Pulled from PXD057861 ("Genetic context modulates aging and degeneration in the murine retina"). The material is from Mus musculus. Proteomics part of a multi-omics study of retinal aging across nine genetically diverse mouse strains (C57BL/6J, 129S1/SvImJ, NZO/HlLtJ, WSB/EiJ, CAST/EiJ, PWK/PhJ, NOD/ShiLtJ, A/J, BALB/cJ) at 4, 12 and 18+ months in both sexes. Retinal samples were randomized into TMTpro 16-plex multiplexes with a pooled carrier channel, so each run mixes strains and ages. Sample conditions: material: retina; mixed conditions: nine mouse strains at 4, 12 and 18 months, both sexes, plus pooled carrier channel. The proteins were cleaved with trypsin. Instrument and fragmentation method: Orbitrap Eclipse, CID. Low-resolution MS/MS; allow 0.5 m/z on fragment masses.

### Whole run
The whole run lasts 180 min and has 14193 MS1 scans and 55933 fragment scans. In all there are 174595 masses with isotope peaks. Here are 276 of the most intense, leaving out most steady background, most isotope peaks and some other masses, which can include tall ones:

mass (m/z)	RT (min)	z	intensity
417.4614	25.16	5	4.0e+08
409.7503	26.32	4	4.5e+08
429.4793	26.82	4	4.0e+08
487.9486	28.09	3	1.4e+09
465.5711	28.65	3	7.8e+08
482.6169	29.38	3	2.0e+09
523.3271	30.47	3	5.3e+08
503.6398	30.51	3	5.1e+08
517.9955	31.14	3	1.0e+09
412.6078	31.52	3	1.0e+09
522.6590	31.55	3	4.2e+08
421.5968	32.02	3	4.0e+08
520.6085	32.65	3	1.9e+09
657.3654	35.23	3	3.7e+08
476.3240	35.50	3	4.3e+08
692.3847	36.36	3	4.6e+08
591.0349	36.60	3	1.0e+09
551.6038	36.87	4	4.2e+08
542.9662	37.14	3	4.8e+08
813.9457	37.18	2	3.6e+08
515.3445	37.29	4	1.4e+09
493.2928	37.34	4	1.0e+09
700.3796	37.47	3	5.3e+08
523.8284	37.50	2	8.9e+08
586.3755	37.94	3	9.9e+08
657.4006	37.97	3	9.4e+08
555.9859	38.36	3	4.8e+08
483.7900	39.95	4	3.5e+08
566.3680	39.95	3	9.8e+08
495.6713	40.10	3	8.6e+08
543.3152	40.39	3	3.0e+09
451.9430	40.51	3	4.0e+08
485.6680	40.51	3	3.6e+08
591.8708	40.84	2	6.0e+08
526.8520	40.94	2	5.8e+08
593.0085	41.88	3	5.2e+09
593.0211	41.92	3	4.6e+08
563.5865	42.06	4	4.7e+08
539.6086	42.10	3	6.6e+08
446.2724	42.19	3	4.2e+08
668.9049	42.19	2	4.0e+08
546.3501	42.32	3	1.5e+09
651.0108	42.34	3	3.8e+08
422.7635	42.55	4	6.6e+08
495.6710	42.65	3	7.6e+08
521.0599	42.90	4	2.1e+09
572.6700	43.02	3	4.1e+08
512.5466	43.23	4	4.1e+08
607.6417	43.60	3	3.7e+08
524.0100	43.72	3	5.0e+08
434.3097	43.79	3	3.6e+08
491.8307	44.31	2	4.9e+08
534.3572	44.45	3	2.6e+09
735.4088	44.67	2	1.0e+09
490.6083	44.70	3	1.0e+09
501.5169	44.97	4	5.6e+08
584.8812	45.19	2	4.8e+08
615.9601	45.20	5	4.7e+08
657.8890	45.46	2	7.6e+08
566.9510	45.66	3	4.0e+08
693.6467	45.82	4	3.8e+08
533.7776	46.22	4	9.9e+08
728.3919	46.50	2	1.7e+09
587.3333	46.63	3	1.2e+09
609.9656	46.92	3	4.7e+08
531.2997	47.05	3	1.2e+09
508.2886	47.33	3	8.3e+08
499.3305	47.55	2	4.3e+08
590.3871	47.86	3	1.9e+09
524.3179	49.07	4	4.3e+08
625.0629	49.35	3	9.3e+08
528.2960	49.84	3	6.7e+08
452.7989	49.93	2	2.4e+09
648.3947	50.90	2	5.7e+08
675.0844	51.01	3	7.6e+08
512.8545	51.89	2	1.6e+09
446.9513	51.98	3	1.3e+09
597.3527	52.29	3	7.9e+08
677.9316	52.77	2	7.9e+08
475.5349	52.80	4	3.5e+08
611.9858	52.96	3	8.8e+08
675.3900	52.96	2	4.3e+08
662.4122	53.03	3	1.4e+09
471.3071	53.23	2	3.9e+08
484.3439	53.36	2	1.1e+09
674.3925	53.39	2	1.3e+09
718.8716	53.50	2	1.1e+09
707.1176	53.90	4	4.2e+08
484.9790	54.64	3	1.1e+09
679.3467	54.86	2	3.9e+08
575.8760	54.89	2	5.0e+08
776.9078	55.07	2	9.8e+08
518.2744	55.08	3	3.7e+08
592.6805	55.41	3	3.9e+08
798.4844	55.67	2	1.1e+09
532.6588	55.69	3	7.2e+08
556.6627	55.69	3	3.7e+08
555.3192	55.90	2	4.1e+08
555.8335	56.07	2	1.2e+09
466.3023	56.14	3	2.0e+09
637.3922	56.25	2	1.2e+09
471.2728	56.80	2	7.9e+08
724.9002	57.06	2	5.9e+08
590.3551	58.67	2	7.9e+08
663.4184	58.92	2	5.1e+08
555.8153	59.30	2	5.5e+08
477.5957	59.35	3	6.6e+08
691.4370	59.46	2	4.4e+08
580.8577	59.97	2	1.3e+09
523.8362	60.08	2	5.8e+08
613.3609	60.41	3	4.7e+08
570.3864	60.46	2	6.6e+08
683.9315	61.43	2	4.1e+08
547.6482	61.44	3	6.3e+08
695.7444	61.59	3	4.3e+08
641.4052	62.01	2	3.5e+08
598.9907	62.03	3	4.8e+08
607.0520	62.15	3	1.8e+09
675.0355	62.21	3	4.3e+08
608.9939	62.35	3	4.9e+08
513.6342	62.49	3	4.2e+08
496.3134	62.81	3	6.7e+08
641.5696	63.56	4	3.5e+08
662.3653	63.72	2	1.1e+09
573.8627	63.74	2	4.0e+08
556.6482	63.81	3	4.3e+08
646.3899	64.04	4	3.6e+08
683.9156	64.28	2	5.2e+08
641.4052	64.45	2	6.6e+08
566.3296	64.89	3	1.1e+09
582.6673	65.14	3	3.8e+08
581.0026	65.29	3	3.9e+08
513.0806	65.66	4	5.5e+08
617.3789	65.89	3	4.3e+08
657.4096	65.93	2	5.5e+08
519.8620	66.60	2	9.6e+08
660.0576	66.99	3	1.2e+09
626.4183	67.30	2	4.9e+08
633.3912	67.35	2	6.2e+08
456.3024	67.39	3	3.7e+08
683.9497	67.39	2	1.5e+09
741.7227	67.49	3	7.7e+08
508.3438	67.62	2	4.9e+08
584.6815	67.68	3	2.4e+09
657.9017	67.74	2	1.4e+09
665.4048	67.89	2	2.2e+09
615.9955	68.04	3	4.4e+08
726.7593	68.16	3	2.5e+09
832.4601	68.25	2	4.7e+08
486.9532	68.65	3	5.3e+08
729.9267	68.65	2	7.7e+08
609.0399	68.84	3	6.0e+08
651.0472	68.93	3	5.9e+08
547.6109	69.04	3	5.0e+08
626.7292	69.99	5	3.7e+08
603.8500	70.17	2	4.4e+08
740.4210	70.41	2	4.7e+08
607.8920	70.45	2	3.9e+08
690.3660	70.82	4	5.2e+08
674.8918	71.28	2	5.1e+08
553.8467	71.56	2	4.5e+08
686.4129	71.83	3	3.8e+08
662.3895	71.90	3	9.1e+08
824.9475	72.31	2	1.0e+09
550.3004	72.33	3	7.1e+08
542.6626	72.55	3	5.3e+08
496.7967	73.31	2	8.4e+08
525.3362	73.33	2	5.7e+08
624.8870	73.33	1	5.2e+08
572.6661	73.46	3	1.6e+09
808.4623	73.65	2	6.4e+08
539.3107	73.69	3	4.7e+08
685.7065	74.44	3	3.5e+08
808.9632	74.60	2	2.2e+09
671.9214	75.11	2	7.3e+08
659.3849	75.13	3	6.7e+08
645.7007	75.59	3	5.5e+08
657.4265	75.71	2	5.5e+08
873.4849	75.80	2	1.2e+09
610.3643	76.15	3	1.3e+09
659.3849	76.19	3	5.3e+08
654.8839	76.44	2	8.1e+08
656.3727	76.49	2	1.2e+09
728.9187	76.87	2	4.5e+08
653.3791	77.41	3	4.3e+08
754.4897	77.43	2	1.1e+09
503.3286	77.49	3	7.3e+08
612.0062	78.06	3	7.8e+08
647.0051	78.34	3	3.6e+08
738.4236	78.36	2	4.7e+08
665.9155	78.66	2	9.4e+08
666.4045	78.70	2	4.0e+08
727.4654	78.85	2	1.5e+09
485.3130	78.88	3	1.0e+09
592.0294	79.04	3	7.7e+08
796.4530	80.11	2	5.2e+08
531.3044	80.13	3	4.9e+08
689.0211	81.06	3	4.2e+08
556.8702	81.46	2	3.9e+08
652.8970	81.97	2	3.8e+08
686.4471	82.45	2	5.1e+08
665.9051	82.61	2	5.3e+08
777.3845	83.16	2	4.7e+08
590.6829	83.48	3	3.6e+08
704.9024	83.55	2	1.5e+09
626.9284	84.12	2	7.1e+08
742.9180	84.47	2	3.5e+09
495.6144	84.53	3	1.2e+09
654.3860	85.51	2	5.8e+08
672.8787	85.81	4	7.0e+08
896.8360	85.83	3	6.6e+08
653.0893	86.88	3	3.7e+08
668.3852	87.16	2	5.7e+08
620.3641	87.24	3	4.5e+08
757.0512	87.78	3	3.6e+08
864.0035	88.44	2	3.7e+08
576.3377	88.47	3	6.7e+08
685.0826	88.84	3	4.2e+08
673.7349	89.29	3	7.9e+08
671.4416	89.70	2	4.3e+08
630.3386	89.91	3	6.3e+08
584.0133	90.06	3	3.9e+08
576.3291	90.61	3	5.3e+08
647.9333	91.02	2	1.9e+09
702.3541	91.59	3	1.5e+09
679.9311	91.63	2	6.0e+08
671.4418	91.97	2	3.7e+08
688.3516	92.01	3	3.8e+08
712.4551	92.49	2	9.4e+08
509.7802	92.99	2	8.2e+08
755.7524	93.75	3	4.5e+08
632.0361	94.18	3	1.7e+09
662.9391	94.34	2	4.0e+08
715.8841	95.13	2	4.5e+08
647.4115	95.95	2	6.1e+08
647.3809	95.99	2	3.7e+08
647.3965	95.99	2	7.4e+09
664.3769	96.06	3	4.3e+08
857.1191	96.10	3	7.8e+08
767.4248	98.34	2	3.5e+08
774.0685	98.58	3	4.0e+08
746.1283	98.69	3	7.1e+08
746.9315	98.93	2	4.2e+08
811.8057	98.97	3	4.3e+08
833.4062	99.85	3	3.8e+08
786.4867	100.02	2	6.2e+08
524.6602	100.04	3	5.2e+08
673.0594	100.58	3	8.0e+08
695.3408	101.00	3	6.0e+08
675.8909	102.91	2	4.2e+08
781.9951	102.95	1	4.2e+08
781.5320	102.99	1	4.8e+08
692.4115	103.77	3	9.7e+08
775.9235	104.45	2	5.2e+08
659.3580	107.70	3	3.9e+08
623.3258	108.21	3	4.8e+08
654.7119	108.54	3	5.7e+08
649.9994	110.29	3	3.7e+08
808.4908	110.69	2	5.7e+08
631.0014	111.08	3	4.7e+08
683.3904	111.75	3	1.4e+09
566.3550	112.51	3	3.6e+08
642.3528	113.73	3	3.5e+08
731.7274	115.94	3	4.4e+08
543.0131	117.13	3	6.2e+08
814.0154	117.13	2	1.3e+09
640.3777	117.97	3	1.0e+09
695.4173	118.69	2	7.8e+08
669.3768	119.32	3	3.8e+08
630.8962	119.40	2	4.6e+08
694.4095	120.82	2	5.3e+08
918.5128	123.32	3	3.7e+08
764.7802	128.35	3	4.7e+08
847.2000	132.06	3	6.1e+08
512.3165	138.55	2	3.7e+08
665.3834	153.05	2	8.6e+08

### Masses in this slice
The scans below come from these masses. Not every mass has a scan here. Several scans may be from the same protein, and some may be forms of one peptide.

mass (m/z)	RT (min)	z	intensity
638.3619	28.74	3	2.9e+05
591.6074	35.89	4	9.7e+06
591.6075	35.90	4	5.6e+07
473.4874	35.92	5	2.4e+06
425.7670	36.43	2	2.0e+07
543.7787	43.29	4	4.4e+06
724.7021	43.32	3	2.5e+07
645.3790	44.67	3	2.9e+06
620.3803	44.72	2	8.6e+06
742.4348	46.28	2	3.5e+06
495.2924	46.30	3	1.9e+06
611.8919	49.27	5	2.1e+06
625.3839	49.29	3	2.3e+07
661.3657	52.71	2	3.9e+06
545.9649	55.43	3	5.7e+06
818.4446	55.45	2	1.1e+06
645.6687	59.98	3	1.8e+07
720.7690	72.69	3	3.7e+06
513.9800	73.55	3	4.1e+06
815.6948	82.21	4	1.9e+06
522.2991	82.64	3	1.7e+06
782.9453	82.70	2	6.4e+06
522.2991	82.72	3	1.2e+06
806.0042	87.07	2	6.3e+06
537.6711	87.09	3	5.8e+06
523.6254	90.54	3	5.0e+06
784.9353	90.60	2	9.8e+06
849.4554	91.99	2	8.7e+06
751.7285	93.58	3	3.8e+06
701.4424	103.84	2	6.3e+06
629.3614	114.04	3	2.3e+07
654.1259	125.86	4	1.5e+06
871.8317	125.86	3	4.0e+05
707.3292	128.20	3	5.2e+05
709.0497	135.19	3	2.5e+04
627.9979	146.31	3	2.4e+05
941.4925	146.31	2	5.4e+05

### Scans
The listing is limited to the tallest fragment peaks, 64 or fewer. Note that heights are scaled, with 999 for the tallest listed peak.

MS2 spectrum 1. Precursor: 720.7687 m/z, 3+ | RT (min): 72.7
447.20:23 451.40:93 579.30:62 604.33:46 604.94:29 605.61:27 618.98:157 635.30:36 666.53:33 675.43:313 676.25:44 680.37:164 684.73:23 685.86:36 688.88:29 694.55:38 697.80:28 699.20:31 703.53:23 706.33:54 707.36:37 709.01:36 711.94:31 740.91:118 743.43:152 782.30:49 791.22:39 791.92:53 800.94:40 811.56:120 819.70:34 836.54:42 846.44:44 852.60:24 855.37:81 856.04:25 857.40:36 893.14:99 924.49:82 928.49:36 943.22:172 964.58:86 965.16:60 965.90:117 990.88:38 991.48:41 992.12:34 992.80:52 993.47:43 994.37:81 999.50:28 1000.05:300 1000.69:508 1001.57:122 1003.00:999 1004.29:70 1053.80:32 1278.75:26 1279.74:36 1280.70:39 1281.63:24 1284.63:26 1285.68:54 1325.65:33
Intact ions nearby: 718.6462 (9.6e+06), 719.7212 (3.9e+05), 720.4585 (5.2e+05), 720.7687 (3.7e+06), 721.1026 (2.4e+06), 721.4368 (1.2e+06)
Peptide call: (+304.21)-AALDK(+304.21)ELMTQK(+304.21) (99%)
Peak identities: 447.20 [b2], 451.40 [y1], 579.30 [y2], 618.98 [b6++], 675.43 [b4 or b7++], 680.37 [y3], 740.91 [b8++], 743.43 [y7++], 800.94 [y8++], 811.56 [y4], 855.37 [b10++], 893.14 [y10++], 924.49 [y5]

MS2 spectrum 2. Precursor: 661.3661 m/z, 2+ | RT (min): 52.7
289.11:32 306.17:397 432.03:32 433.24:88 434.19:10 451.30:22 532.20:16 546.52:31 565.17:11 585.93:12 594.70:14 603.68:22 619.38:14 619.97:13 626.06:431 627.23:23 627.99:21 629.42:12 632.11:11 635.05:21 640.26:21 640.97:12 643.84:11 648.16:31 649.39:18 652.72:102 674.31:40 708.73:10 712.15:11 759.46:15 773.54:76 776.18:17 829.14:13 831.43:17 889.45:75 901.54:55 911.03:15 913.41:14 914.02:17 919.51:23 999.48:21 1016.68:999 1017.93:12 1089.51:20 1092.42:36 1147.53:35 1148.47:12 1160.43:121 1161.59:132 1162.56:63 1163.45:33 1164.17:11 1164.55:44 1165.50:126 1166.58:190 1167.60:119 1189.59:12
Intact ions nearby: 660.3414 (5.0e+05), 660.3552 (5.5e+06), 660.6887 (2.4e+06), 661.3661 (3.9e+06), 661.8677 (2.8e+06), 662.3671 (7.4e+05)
Peptide call: (+304.21)-QLQVQDMR (99%)
Peak identities: 289.11 [y2-NH3], 306.17 [y2], 433.24 [b1], 434.19 [b1 isotope], 546.52 [b2], 648.16 [y5], 674.31 [b3], 773.54 [b4], 889.45 [y7], 901.54 [b5], 999.48 [b6-NH3], 1016.68 [b6], 1147.53 [b7], 1148.47 [b7 isotope]

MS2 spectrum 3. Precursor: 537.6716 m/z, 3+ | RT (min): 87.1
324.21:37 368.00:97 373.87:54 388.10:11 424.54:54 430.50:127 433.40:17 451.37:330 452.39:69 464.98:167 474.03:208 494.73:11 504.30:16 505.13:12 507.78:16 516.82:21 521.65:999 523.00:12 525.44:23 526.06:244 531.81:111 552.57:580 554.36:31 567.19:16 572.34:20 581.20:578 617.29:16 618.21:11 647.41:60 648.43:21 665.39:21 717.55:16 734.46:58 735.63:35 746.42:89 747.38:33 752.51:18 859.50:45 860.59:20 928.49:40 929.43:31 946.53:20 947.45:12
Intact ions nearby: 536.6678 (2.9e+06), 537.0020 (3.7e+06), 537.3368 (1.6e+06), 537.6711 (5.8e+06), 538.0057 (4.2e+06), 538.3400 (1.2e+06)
Peptide call: (+304.21)-AQLELSLTK(+304.21) (99%)
Peak identities: 368.00 [y4-H2O++], 373.87 [b4++], 430.50 [b5++], 451.37 [y1], 452.39 [y1 isotope], 464.98 [b6-H2O++], 474.03 [b6++], 521.65 [b7-H2O++], 531.81 [parent-H2O+++], 552.57 [y2], 554.36 [y7++], 581.20 [b8++], 647.41 [y3-H2O], 665.39 [y3], 734.46 [y4-H2O], 735.63 [y4-H2O isotope], 746.42 [b4], 747.38 [b4 isotope], 752.51 [y4], 859.50 [b5], 860.59 [b5 isotope], 928.49 [b6-H2O], 946.53 [b6], 947.45 [b6 isotope]

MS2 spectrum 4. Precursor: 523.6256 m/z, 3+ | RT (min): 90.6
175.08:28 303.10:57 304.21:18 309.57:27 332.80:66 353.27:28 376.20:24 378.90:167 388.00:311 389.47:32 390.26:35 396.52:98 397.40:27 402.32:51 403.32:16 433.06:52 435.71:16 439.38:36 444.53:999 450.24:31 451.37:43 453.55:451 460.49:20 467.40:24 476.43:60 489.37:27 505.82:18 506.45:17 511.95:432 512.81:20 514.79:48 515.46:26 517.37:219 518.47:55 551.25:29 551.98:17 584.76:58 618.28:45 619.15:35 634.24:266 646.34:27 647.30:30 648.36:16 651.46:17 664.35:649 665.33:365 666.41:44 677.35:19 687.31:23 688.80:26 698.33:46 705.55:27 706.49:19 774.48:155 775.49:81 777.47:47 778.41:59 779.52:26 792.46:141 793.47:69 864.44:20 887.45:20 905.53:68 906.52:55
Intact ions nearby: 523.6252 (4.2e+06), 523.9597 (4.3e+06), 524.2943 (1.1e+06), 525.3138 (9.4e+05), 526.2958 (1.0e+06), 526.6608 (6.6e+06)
Peptide call: (+304.21)-ALESSLFDVQR (99%)
Peak identities: 175.08 [y1], 303.10 [y2], 332.80 [y5++], 376.20 [b1], 388.00 [b5-H2O++], 389.47 [y6++], 396.52 [b5++], 402.32 [y3], 403.32 [y3 isotope], 444.53 [b6-H2O++], 453.55 [b6++], 476.43 [y8++], 489.37 [b2], 517.37 [y4], 518.47 [y4 isotope], 634.24 [b9++], 646.34 [y5-H2O], 647.30 [y5-NH3], 648.36 [y5-NH3 isotope], 664.35 [y5], 665.33 [y5 isotope], 705.55 [b4], 774.48 [b5-H2O], 775.49 [b5-H2O isotope], 777.47 [y6], 792.46 [b5], 793.47 [b5 isotope], 864.44 [y7], 905.53 [b6]

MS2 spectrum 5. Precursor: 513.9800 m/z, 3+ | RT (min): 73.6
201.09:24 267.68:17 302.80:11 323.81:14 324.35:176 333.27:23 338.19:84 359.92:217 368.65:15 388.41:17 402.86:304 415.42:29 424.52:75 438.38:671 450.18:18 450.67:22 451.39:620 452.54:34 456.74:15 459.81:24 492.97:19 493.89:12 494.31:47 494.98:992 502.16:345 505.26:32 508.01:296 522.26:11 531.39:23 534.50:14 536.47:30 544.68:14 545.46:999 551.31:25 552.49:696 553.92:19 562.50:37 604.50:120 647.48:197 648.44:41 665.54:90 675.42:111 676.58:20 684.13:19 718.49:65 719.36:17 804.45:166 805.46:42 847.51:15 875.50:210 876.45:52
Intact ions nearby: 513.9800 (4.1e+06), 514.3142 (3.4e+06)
Peptide call: (+304.21)-AEVAEALTK(+304.21) (99%)
Peak identities: 333.27 [y3++], 338.19 [b4++], 359.92 [y4-H2O++], 402.86 [b5++], 424.52 [y5-H2O++], 438.38 [b6++], 451.39 [y1], 452.54 [y1 isotope], 459.81 [y6-H2O++], 494.98 [b7++], 505.26 [b2], 508.01 [parent-H2O+++], 536.47 [b8-H2O++], 545.46 [b8++], 552.49 [y2], 604.50 [b3], 647.48 [y3-H2O], 665.54 [y3], 675.42 [b4], 676.58 [b4 isotope], 718.49 [y4-H2O], 719.36 [y4-H2O isotope], 804.45 [b5], 805.46 [b5 isotope], 875.50 [b6], 876.45 [b6 isotope]

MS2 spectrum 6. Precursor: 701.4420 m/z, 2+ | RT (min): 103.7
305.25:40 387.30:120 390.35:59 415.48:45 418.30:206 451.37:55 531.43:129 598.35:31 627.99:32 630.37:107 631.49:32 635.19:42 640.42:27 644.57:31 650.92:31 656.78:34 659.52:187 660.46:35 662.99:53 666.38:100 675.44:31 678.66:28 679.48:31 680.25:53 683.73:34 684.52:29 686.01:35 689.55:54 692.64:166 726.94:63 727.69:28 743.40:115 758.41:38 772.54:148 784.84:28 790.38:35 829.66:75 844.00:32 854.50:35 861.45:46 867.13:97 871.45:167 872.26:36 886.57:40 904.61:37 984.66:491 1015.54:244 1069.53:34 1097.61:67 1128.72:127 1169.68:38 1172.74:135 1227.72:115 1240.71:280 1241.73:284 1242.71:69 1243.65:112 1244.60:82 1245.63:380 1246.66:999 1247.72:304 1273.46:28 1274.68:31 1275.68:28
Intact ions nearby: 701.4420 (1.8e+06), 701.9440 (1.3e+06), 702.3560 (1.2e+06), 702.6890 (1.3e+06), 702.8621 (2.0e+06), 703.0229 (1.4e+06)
Peptide call: (+304.21)-LLQLGGELVR (99%)
Peak identities: 387.30 [y3], 390.35 [a1], 418.30 [b1], 531.43 [b2], 630.37 [y6], 659.52 [b3], 660.46 [b3 isotope], 692.64 [parent-H2O++], 743.40 [y7], 772.54 [b4], 829.66 [b5], 854.50 [y8-NH3], 871.45 [y8], 872.26 [y8 isotope], 886.57 [b6], 984.66 [y9], 1015.54 [b7], 1128.72 [b8], 1227.72 [b9]

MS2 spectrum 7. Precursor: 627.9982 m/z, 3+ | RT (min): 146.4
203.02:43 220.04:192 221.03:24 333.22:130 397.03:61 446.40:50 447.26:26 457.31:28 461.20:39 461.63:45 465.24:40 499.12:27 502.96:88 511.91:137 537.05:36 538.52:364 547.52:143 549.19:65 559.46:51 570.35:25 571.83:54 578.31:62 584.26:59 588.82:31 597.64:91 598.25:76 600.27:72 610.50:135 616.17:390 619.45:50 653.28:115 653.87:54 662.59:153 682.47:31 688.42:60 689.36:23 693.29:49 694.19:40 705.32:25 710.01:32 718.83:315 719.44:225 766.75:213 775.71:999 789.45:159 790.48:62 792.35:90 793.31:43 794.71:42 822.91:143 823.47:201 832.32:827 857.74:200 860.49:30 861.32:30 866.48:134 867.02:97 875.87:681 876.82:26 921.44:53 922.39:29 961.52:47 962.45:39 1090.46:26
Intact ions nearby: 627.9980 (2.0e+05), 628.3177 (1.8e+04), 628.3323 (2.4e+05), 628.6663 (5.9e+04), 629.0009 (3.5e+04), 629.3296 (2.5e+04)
Peptide call: (+304.21)-SWDVETATELLLSN (90%)
Peak identities: 203.02 [y2-NH3], 220.04 [y2], 333.22 [y3], 446.40 [y4], 511.91 [b6++], 538.52 [b7-H2O++], 547.52 [b7++], 559.46 [y5], 578.31 [b2], 597.64 [b8++], 653.28 [b9-H2O++], 662.59 [b9++], 688.42 [y6], 689.36 [y6 isotope], 693.29 [b3], 718.83 [b10++], 775.71 [b11++], 789.45 [y7], 790.48 [y7 isotope], 792.35 [b4], 793.31 [b4 isotope], 822.91 [b12-H2O++], 832.32 [b12++], 860.49 [y8], 866.48 [b13-H2O++], 875.87 [b13++], 921.44 [b5], 922.39 [b5 isotope], 961.52 [y9], 1090.46 [y10]

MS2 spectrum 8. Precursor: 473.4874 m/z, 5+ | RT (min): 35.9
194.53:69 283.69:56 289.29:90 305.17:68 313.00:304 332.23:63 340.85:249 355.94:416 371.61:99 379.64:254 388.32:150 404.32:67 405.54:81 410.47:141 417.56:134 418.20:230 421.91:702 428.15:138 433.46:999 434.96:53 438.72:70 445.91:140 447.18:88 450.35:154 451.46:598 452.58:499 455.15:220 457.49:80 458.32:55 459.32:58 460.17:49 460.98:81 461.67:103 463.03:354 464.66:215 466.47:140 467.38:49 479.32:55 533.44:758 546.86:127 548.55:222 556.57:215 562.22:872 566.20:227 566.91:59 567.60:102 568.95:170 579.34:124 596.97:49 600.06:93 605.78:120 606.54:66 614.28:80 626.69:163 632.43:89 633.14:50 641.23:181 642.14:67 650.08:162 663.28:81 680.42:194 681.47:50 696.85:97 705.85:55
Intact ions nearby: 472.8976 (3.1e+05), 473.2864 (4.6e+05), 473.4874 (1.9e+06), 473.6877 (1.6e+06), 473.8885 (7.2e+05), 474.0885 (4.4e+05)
Peptide call: (+304.21)-QK(+304.21)AEADK(+304.21)NDK(+304.21) (99%)
Peak identities: 451.46 [y1], 533.44 [b4++], 562.22 [b7+++], 568.95 [b5++], 626.69 [b6++], 650.08 [y6++], 680.42 [y3], 681.47 [y3 isotope]

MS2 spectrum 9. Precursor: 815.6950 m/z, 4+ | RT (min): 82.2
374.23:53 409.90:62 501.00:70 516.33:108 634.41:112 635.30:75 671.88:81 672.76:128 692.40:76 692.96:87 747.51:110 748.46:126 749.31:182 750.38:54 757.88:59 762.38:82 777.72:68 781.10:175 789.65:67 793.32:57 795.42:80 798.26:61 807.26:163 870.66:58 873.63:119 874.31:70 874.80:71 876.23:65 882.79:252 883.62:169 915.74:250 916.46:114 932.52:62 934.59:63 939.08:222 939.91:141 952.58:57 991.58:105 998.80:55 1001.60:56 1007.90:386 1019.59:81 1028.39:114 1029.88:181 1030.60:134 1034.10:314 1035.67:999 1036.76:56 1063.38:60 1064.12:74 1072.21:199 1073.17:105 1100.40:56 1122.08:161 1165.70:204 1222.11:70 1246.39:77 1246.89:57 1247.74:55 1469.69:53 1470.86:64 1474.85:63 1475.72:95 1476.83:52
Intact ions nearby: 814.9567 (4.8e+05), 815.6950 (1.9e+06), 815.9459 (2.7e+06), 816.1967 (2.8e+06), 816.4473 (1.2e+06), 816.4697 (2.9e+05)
Peptide call: (+304.21)-VTELALSVEHLQNQNSEK(+304.21)DQVNR (99%)
Peak identities: 516.33 [y4], 634.41 [b3], 692.40 [b10++], 747.51 [b4], 749.31 [b11++], 873.63 [y12-H2O++], 882.79 [y12++], 915.74 [b19+++], 939.08 [y13++], 1007.90 [y14++], 1034.10 [b16++], 1072.21 [y15++], 1122.08 [y16++], 1246.89 [b9], 1247.74 [b9 isotope]

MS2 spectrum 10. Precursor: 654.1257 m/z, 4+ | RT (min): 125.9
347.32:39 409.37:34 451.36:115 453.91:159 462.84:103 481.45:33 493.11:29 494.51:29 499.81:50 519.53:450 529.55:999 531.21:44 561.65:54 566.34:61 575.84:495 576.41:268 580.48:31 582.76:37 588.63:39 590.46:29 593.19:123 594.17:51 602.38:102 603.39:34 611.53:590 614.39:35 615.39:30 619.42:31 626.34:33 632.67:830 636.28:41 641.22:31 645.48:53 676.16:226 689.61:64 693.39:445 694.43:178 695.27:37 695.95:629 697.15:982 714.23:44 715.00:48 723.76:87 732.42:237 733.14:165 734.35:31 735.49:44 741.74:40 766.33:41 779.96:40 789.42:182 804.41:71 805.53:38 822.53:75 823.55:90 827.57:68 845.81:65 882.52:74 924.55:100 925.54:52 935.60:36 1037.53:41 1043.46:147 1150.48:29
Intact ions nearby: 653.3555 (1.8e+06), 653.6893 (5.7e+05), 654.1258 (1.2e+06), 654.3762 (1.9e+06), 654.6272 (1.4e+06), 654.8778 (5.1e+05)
Peptide call: (+304.21)-VNTFSALLLEPYK(+304.21)PPSTQ (99%)
Peak identities: 462.84 [b6++], 519.53 [b7++], 529.55 [y5], 575.84 [b8++], 602.38 [b3-NH3], 603.39 [b3-NH3 isotope], 611.53 [y8++], 619.42 [b3], 632.67 [b9++], 676.16 [y9++], 697.15 [b10++], 723.76 [y10-H2O++ or y10-NH3++], 732.42 [y10++], 766.33 [b4], 789.42 [y11++], 924.55 [b6 or y14++], 1037.53 [b7], 1043.46 [b13++]

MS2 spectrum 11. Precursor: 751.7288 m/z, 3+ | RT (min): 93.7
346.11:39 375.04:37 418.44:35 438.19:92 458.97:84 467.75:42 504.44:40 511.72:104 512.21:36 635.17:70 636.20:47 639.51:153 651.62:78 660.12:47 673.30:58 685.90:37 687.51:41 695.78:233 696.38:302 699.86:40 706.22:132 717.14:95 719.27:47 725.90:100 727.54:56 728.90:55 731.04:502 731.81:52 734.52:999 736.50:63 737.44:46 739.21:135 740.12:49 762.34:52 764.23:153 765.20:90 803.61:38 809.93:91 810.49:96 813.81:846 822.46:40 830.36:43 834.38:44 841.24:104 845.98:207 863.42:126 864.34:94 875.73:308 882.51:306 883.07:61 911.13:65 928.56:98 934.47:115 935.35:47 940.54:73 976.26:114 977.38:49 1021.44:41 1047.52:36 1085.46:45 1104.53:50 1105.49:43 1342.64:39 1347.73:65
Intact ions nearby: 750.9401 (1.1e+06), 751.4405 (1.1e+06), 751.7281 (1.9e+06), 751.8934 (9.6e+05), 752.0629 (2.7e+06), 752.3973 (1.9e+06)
Peptide call: (+304.21)-VQTSTLSQQLVEMEAER (90%)
Peak identities: 375.04 [y3], 635.17 [y5], 639.51 [b9++], 696.38 [b10++], 717.14 [y12++], 764.23 [y6], 765.20 [y6 isotope], 809.93 [b12++], 863.42 [y7], 875.73 [b13++], 934.47 [b6], 935.35 [b6 isotope], 976.26 [y8], 977.38 [y8 isotope], 1021.44 [b7], 1104.53 [y9], 1105.49 [y9 isotope]

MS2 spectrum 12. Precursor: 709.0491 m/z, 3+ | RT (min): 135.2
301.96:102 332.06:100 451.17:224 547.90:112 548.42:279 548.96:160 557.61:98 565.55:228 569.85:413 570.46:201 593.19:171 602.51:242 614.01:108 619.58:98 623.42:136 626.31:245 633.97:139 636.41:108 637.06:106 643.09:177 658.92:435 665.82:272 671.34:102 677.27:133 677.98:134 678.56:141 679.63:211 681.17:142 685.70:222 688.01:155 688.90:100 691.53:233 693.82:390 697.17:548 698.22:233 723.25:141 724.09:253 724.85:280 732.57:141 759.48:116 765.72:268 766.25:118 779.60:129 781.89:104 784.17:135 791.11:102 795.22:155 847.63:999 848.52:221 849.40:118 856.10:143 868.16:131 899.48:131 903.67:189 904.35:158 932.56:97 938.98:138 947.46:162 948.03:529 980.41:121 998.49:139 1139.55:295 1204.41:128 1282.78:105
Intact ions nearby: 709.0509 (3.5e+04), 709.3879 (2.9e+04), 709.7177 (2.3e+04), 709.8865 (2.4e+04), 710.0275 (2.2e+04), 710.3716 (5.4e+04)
Peptide call: unassigned

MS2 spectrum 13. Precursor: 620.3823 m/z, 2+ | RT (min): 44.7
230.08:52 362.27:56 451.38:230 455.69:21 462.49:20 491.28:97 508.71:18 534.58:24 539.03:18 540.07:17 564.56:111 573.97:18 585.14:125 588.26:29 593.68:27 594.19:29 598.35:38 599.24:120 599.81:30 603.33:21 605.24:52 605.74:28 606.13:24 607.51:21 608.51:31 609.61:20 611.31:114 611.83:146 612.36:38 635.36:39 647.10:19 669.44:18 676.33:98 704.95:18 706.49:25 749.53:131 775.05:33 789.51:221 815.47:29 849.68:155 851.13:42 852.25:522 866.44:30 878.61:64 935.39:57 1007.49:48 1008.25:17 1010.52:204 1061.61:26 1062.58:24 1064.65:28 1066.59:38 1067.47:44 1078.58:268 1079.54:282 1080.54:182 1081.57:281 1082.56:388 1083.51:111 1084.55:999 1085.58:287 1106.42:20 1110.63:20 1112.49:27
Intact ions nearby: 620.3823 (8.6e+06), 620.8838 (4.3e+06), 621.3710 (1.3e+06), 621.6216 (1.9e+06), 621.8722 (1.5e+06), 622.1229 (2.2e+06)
Peptide call: (+304.21)-GTATPGK(+304.21) (45%)
Peak identities: 362.27 [b1], 451.38 [y1], 491.28 [y2-NH3], 607.51 [a4], 611.31 [parent-H2O++], 635.36 [b4], 706.49 [y4], 789.51 [b6], 878.61 [y6]

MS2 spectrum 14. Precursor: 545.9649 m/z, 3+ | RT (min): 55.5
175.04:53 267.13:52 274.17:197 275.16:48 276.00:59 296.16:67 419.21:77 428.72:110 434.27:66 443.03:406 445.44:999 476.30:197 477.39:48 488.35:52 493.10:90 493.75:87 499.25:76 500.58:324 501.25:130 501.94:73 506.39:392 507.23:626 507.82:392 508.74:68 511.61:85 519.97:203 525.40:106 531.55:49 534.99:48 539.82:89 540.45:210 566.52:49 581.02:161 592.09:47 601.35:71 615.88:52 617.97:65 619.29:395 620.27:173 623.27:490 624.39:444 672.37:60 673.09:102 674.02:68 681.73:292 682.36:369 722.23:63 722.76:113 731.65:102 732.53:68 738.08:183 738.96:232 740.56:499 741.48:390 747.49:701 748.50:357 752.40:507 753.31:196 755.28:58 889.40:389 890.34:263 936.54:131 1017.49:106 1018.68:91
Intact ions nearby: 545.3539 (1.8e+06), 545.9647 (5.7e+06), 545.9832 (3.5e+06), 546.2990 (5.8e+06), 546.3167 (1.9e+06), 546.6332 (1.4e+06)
Peptide call: (+304.21)-NSIQHEFSLTR (99%)
Peak identities: 175.04 [y1], 276.00 [y2], 419.21 [b1], 443.03 [b5++], 445.44 [y7++], 476.30 [y4], 477.39 [y4 isotope], 488.35 [b2-H2O], 506.39 [b2], 507.23 [b6++], 581.02 [b7++], 601.35 [b3-H2O], 619.29 [b3], 620.27 [b3 isotope], 623.27 [y5], 731.65 [b10++], 747.49 [b4], 748.50 [b4 isotope], 752.40 [y6], 753.31 [y6 isotope], 889.40 [y7], 890.34 [y7 isotope], 1017.49 [y8]

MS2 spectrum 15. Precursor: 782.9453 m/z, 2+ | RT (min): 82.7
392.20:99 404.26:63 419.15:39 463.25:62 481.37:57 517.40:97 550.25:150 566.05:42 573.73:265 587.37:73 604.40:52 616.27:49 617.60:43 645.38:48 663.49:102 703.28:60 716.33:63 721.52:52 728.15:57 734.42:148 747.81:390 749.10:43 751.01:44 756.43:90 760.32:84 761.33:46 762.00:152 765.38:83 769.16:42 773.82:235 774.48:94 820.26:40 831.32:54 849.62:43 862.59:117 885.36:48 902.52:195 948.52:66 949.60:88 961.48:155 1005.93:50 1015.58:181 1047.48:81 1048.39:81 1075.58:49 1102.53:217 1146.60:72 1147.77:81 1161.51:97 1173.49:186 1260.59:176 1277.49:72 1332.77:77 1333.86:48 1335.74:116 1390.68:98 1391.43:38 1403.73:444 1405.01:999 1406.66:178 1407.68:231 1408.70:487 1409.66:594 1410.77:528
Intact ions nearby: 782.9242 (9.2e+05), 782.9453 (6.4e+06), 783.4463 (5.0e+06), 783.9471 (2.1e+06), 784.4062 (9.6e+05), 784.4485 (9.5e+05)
Peptide call: (+304.21)-SASLAQVNAMLR (99%)
Peak identities: 392.20 [b1], 419.15 [y3], 463.25 [b2], 550.25 [b3], 604.40 [y5], 645.38 [b4-H2O], 663.49 [b4], 703.28 [y6], 716.33 [b5-H2O], 734.42 [b5], 773.82 [parent-H2O++], 831.32 [y7], 862.59 [b6], 885.36 [y8-NH3], 902.52 [y8], 961.48 [b7], 1015.58 [y9], 1075.58 [b8], 1102.53 [y10], 1146.60 [b9], 1173.49 [y11], 1260.59 [b10-NH3], 1390.68 [b11]

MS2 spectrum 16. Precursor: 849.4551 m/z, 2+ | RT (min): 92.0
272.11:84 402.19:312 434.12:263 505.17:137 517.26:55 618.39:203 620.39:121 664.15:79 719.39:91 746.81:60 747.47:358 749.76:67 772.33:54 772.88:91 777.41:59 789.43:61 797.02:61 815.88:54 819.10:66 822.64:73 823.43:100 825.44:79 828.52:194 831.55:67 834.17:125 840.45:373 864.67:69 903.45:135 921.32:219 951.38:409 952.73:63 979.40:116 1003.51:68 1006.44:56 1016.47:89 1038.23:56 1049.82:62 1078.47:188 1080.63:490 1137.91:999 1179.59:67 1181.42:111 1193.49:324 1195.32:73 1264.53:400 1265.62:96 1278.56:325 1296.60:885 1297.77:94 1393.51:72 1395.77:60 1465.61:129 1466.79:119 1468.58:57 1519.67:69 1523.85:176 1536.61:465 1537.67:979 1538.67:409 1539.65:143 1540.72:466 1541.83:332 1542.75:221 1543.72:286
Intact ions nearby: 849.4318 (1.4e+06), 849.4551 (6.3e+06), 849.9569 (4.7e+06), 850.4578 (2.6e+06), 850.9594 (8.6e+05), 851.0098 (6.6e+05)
Against scan 4, this peptide measures about 129.04 Da heavier. Shared peaks include scan 4's y3, y4, y5 and y6. Moved by the same mass: that scan's b1 to 505.17 (b2 here), b2 to 618.39 (b3 here), b4 to 834.17 (b5 here), b5 to 921.32 (b6 here).
Peptide call: (+304.21)-EALESSLFDVQR (99%)
Peak identities: 402.19 [y3], 434.12 [b1], 505.17 [b2], 517.26 [y4], 618.39 [b3], 664.15 [y5], 719.39 [a4], 747.47 [b4], 777.41 [y6], 834.17 [b5], 840.45 [parent-H2O++], 903.45 [b6-H2O], 921.32 [b6], 951.38 [y8], 1006.44 [a7], 1016.47 [b7-H2O], 1080.63 [y9], 1181.42 [b8], 1193.49 [y10], 1264.53 [y11], 1265.62 [y11 isotope], 1278.56 [b9-H2O], 1296.60 [b9], 1297.77 [b9 isotope], 1395.77 [b10], 1523.85 [b11]

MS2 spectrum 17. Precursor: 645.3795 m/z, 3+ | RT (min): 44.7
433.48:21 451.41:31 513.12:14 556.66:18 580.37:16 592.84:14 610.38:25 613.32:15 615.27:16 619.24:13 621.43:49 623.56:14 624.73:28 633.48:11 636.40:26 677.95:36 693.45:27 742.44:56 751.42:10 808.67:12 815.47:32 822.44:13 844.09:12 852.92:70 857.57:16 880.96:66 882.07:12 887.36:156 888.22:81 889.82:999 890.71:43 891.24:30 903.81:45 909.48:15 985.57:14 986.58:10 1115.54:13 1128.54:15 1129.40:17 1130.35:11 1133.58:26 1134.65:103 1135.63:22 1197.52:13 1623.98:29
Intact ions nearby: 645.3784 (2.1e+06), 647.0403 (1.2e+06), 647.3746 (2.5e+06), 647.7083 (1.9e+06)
Peptide call: (+304.21)-K(+304.21)QC(+57.02)SELEK(+304.21) (90%)
Peak identities: 451.41 [y1], 621.43 [b5++], 677.95 [b6++], 693.45 [y3], 742.44 [b7++], 822.44 [y4], 909.48 [y5]

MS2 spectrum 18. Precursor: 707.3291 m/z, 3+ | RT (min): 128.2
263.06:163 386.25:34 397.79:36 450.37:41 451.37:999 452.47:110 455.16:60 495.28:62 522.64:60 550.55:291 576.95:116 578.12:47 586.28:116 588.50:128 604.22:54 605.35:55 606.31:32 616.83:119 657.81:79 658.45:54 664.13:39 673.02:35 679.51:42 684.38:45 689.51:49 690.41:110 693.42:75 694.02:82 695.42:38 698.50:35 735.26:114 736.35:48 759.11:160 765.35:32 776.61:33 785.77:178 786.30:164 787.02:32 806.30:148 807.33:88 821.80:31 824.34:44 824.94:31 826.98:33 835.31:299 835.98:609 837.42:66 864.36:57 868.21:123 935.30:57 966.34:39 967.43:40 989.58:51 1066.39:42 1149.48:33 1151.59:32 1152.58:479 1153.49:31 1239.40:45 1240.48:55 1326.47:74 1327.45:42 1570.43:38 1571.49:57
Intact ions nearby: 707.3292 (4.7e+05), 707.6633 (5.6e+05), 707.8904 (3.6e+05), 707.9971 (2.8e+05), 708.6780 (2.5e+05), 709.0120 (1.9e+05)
Peptide call: (+42.01)-TLESMMAC(+57.02)C(+57.02)LSDEVK(+304.21) (99%)
Peak identities: 386.25 [b3], 397.79 [y4++], 451.37 [y1], 452.47 [y1 isotope], 455.16 [b4-H2O], 550.55 [y2], 586.28 [b5-H2O], 604.22 [b5], 657.81 [y8++], 679.51 [y3], 684.38 [y9-H2O++], 693.42 [y9++], 735.26 [b6], 736.35 [b6 isotope], 759.11 [y10++], 785.77 [b13++], 806.30 [b7], 807.33 [b7 isotope], 824.34 [y11++], 835.31 [b14++], 868.21 [y12++], 966.34 [b8], 1239.40 [b10], 1326.47 [b11], 1327.45 [b11 isotope], 1570.43 [b13]

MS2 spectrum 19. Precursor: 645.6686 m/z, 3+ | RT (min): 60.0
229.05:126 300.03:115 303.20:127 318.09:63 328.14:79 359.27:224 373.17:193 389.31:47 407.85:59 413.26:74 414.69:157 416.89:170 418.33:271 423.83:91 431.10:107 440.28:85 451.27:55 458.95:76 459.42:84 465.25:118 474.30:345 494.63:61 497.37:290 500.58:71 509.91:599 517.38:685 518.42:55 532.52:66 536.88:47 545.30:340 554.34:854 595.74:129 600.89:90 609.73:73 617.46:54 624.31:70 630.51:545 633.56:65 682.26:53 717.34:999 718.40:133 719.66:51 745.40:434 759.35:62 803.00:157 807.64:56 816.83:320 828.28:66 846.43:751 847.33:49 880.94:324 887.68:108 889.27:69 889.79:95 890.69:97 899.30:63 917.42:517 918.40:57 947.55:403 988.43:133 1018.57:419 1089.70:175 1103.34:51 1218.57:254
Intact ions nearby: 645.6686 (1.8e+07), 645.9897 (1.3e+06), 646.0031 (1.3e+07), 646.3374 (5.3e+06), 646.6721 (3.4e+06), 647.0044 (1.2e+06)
Peptide call: (+304.21)-IVLDSDAAEYGGHQR (99%)
Peak identities: 303.20 [y2], 359.27 [y6++], 414.69 [y7-H2O++], 416.89 [b5++], 418.33 [b1], 423.83 [y7++], 440.28 [y3], 459.42 [y8++], 494.63 [y9++], 497.37 [y4], 509.91 [b7++], 517.38 [b2], 518.42 [b2 isotope], 545.30 [b8++], 554.34 [y5], 595.74 [y11++], 600.89 [b9-H2O++], 630.51 [b3], 717.34 [y6], 718.40 [y6 isotope], 745.40 [b4], 759.35 [y14++], 816.83 [b13++], 846.43 [y7], 847.33 [y7 isotope], 880.94 [b14++], 917.42 [y8], 918.40 [y8 isotope], 947.55 [b6], 988.43 [y9], 1018.57 [b7], 1089.70 [b8], 1218.57 [b9]

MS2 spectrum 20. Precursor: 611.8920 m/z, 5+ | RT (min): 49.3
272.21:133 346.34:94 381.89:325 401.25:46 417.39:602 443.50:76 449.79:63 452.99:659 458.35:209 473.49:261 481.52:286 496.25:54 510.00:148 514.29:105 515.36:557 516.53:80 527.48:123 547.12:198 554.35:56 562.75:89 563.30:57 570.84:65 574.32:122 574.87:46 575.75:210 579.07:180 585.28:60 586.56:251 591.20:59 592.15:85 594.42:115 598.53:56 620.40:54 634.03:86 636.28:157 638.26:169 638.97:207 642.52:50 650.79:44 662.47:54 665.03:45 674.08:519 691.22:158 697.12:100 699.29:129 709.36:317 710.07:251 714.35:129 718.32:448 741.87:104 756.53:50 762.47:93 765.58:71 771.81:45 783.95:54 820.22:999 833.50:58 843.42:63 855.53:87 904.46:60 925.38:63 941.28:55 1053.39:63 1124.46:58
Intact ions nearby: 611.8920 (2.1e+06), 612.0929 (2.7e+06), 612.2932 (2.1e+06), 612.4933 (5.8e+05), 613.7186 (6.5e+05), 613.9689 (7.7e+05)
Peptide call: (+304.21)-DEAAAAAGGEGAAAPGEQAGGAGAEGAAGGEPR (99%)
Peak identities: 272.21 [y2], 381.89 [b5++], 401.25 [y3], 417.39 [b6++], 452.99 [b7++], 458.35 [y4], 481.52 [b8++], 510.00 [b9++], 515.36 [y5], 516.53 [y5 isotope], 579.07 [y14++], 586.56 [y6], 620.40 [b3], 674.08 [b13++], 691.22 [b4], 709.36 [b14++], 714.35 [y8], 762.47 [b5], 820.22 [y19++], 833.50 [b6], 843.42 [y9], 855.53 [y20++], 904.46 [b7]

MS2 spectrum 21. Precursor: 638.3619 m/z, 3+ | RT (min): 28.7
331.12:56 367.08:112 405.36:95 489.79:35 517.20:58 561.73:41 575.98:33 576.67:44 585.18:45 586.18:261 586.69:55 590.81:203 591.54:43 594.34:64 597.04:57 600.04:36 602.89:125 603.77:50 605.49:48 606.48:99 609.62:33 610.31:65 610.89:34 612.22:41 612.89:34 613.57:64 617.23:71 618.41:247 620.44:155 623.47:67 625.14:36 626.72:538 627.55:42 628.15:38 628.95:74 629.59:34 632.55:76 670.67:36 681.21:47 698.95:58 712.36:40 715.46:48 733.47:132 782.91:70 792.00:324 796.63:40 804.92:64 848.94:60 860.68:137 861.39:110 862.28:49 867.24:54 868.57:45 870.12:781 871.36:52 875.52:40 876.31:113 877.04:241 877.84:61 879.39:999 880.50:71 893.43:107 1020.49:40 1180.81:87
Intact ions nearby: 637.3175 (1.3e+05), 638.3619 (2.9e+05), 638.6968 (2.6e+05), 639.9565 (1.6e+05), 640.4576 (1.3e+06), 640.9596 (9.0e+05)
Peptide call: (+304.21)-K(+304.21)QLSDSEGERR (90%)
Peak identities: 331.12 [y2], 367.08 [y6++], 517.20 [y4], 590.81 [b5++], 698.95 [b7++], 733.47 [y6], 792.00 [b9++], 861.39 [b10-H2O++ or b10-NH3++], 870.12 [b10++], 1180.81 [b5]

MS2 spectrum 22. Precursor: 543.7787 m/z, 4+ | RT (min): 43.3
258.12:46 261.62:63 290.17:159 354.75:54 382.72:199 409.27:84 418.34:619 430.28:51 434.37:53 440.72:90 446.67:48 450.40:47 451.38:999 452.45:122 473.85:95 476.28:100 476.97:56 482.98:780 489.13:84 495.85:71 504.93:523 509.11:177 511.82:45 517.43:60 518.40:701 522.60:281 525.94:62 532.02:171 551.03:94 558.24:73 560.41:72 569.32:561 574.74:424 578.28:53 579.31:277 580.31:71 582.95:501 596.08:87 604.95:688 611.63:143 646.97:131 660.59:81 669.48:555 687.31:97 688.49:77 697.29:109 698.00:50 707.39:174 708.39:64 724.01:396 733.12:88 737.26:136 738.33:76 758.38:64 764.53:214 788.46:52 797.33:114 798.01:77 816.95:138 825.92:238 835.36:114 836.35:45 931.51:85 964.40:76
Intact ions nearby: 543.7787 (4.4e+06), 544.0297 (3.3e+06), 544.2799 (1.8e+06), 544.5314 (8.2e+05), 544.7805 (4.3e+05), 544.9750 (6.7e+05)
Peptide call: (+304.21)-ESGEGAEAEGATAEGAK(+304.21) (99%)
Peak identities: 451.38 [y1], 452.45 [y1 isotope], 476.28 [y7++], 482.98 [b7++], 504.93 [y8++], 518.40 [b8++], 522.60 [y2], 569.32 [y9++], 578.28 [b3], 579.31 [y3], 580.31 [y3 isotope], 582.95 [b9++], 596.08 [y10-H2O++], 604.95 [y10++], 611.63 [b10++], 646.97 [b11++], 660.59 [y11-H2O++], 669.48 [y11++], 697.29 [b12++], 707.39 [b4], 724.01 [b13-H2O++], 733.12 [b13++], 764.53 [b5], 797.33 [b14++], 816.95 [b15-H2O++], 825.92 [b15++], 835.36 [b6], 836.35 [b6 isotope], 964.40 [b7]

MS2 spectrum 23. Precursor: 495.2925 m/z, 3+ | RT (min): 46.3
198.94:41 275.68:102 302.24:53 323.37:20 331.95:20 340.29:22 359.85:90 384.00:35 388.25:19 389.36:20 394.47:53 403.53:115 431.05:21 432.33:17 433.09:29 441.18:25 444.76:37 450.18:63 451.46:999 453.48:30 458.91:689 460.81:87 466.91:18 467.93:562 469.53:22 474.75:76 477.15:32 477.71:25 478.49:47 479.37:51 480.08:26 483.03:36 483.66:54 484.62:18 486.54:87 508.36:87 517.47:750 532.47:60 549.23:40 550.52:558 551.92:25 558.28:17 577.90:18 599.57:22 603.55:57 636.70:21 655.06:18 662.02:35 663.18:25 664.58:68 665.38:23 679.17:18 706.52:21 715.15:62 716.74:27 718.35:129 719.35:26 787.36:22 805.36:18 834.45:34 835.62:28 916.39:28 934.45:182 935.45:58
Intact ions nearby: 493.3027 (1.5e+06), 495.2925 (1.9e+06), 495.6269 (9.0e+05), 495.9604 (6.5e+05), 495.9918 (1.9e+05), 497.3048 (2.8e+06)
Peptide call: (+304.21)-QVADSEVK(+304.21) (99%)
Peak identities: 275.68 [y2++], 359.85 [b4++], 384.00 [y4++], 403.53 [b5++], 451.46 [y1], 458.91 [b6-H2O++], 467.93 [b6++], 508.36 [b7-H2O++], 517.47 [b7++], 550.52 [y2], 603.55 [b3], 718.35 [b4], 719.35 [b4 isotope], 934.45 [b6], 935.45 [b6 isotope]

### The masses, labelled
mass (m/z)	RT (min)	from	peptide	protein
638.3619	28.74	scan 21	(+304.21)-K(+304.21)QLSDSEGERR	Crocc
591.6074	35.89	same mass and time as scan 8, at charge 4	(+304.21)-QK(+304.21)AEADK(+304.21)NDK(+304.21)	Hsp90aa1 (or a close relative)
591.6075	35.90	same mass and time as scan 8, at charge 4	(+304.21)-QK(+304.21)AEADK(+304.21)NDK(+304.21)	Hsp90aa1 (or a close relative)
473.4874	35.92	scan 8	(+304.21)-QK(+304.21)AEADK(+304.21)NDK(+304.21)	Hsp90aa1 (or a close relative)
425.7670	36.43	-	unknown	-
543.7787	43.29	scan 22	(+304.21)-ESGEGAEAEGATAEGAK(+304.21)	Marcks
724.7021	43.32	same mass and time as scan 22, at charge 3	(+304.21)-ESGEGAEAEGATAEGAK(+304.21)	Marcks
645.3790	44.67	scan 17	(+304.21)-K(+304.21)QC(+57.02)SELEK(+304.21)	Crocc
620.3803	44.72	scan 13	(+304.21)-GTATPGK(+304.21) (only a guess)	Gbe1, if the peptide is right
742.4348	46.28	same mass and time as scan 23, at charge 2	(+304.21)-QVADSEVK(+304.21)	Crocc
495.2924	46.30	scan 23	(+304.21)-QVADSEVK(+304.21)	Crocc
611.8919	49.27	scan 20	(+304.21)-DEAAAAAGGEGAAAPGEQAGGAGAEGAAGGEPR	Marcks
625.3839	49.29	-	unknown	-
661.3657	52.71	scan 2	(+304.21)-QLQVQDMR	Crocc
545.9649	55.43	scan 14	(+304.21)-NSIQHEFSLTR	Thy1
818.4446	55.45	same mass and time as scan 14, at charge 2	(+304.21)-NSIQHEFSLTR	Thy1
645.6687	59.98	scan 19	(+304.21)-IVLDSDAAEYGGHQR	Gbe1
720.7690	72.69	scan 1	(+304.21)-AALDK(+304.21)ELMTQK(+304.21)	Crocc
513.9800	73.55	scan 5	(+304.21)-AEVAEALTK(+304.21)	Crocc
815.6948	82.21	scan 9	(+304.21)-VTELALSVEHLQNQNSEK(+304.21)DQVNR	Crocc
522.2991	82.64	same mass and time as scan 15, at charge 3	(+304.21)-SASLAQVNAMLR	Crocc
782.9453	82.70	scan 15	(+304.21)-SASLAQVNAMLR	Crocc
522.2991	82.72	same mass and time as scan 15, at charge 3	(+304.21)-SASLAQVNAMLR	Crocc
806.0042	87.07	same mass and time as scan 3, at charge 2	(+304.21)-AQLELSLTK(+304.21)	Crocc
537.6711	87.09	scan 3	(+304.21)-AQLELSLTK(+304.21)	Crocc
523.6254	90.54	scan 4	(+304.21)-ALESSLFDVQR	Crocc
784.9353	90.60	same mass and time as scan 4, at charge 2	(+304.21)-ALESSLFDVQR	Crocc
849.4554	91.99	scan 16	(+304.21)-EALESSLFDVQR	Crocc
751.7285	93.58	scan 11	(+304.21)-VQTSTLSQQLVEMEAER	Crocc
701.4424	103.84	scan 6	(+304.21)-LLQLGGELVR	Crocc
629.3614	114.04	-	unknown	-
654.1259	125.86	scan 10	(+304.21)-VNTFSALLLEPYK(+304.21)PPSTQ	Get3
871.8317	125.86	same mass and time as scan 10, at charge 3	(+304.21)-VNTFSALLLEPYK(+304.21)PPSTQ	Get3
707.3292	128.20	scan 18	(+42.01)-TLESMMAC(+57.02)C(+57.02)LSDEVK(+304.21)	Gna11
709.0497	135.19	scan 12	unknown	-
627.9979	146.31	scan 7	(+304.21)-SWDVETATELLLSN	Ube2k
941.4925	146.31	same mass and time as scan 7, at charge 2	(+304.21)-SWDVETATELLLSN	Ube2k

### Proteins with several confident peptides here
- Scans 1, 2, 3, 4, 5, 6, 9, 11, 15, 16, 17, 21 and 23: 13 peptides of Rootletin (Crocc, Q8CJ40). These scans cover residues 187-194, 231-242, 323-332, 401-423, 533-540, 555-565, 705-713, 719-727, 908-919, 963-973, 1523-1539 and 1685-1692 of its 2009 residues.
- Scans 20 and 22: 2 peptides of Myristoylated alanine-rich C-kinase substrate (Marcks, P26645). These scans cover residues 170-219 of its 309 residues.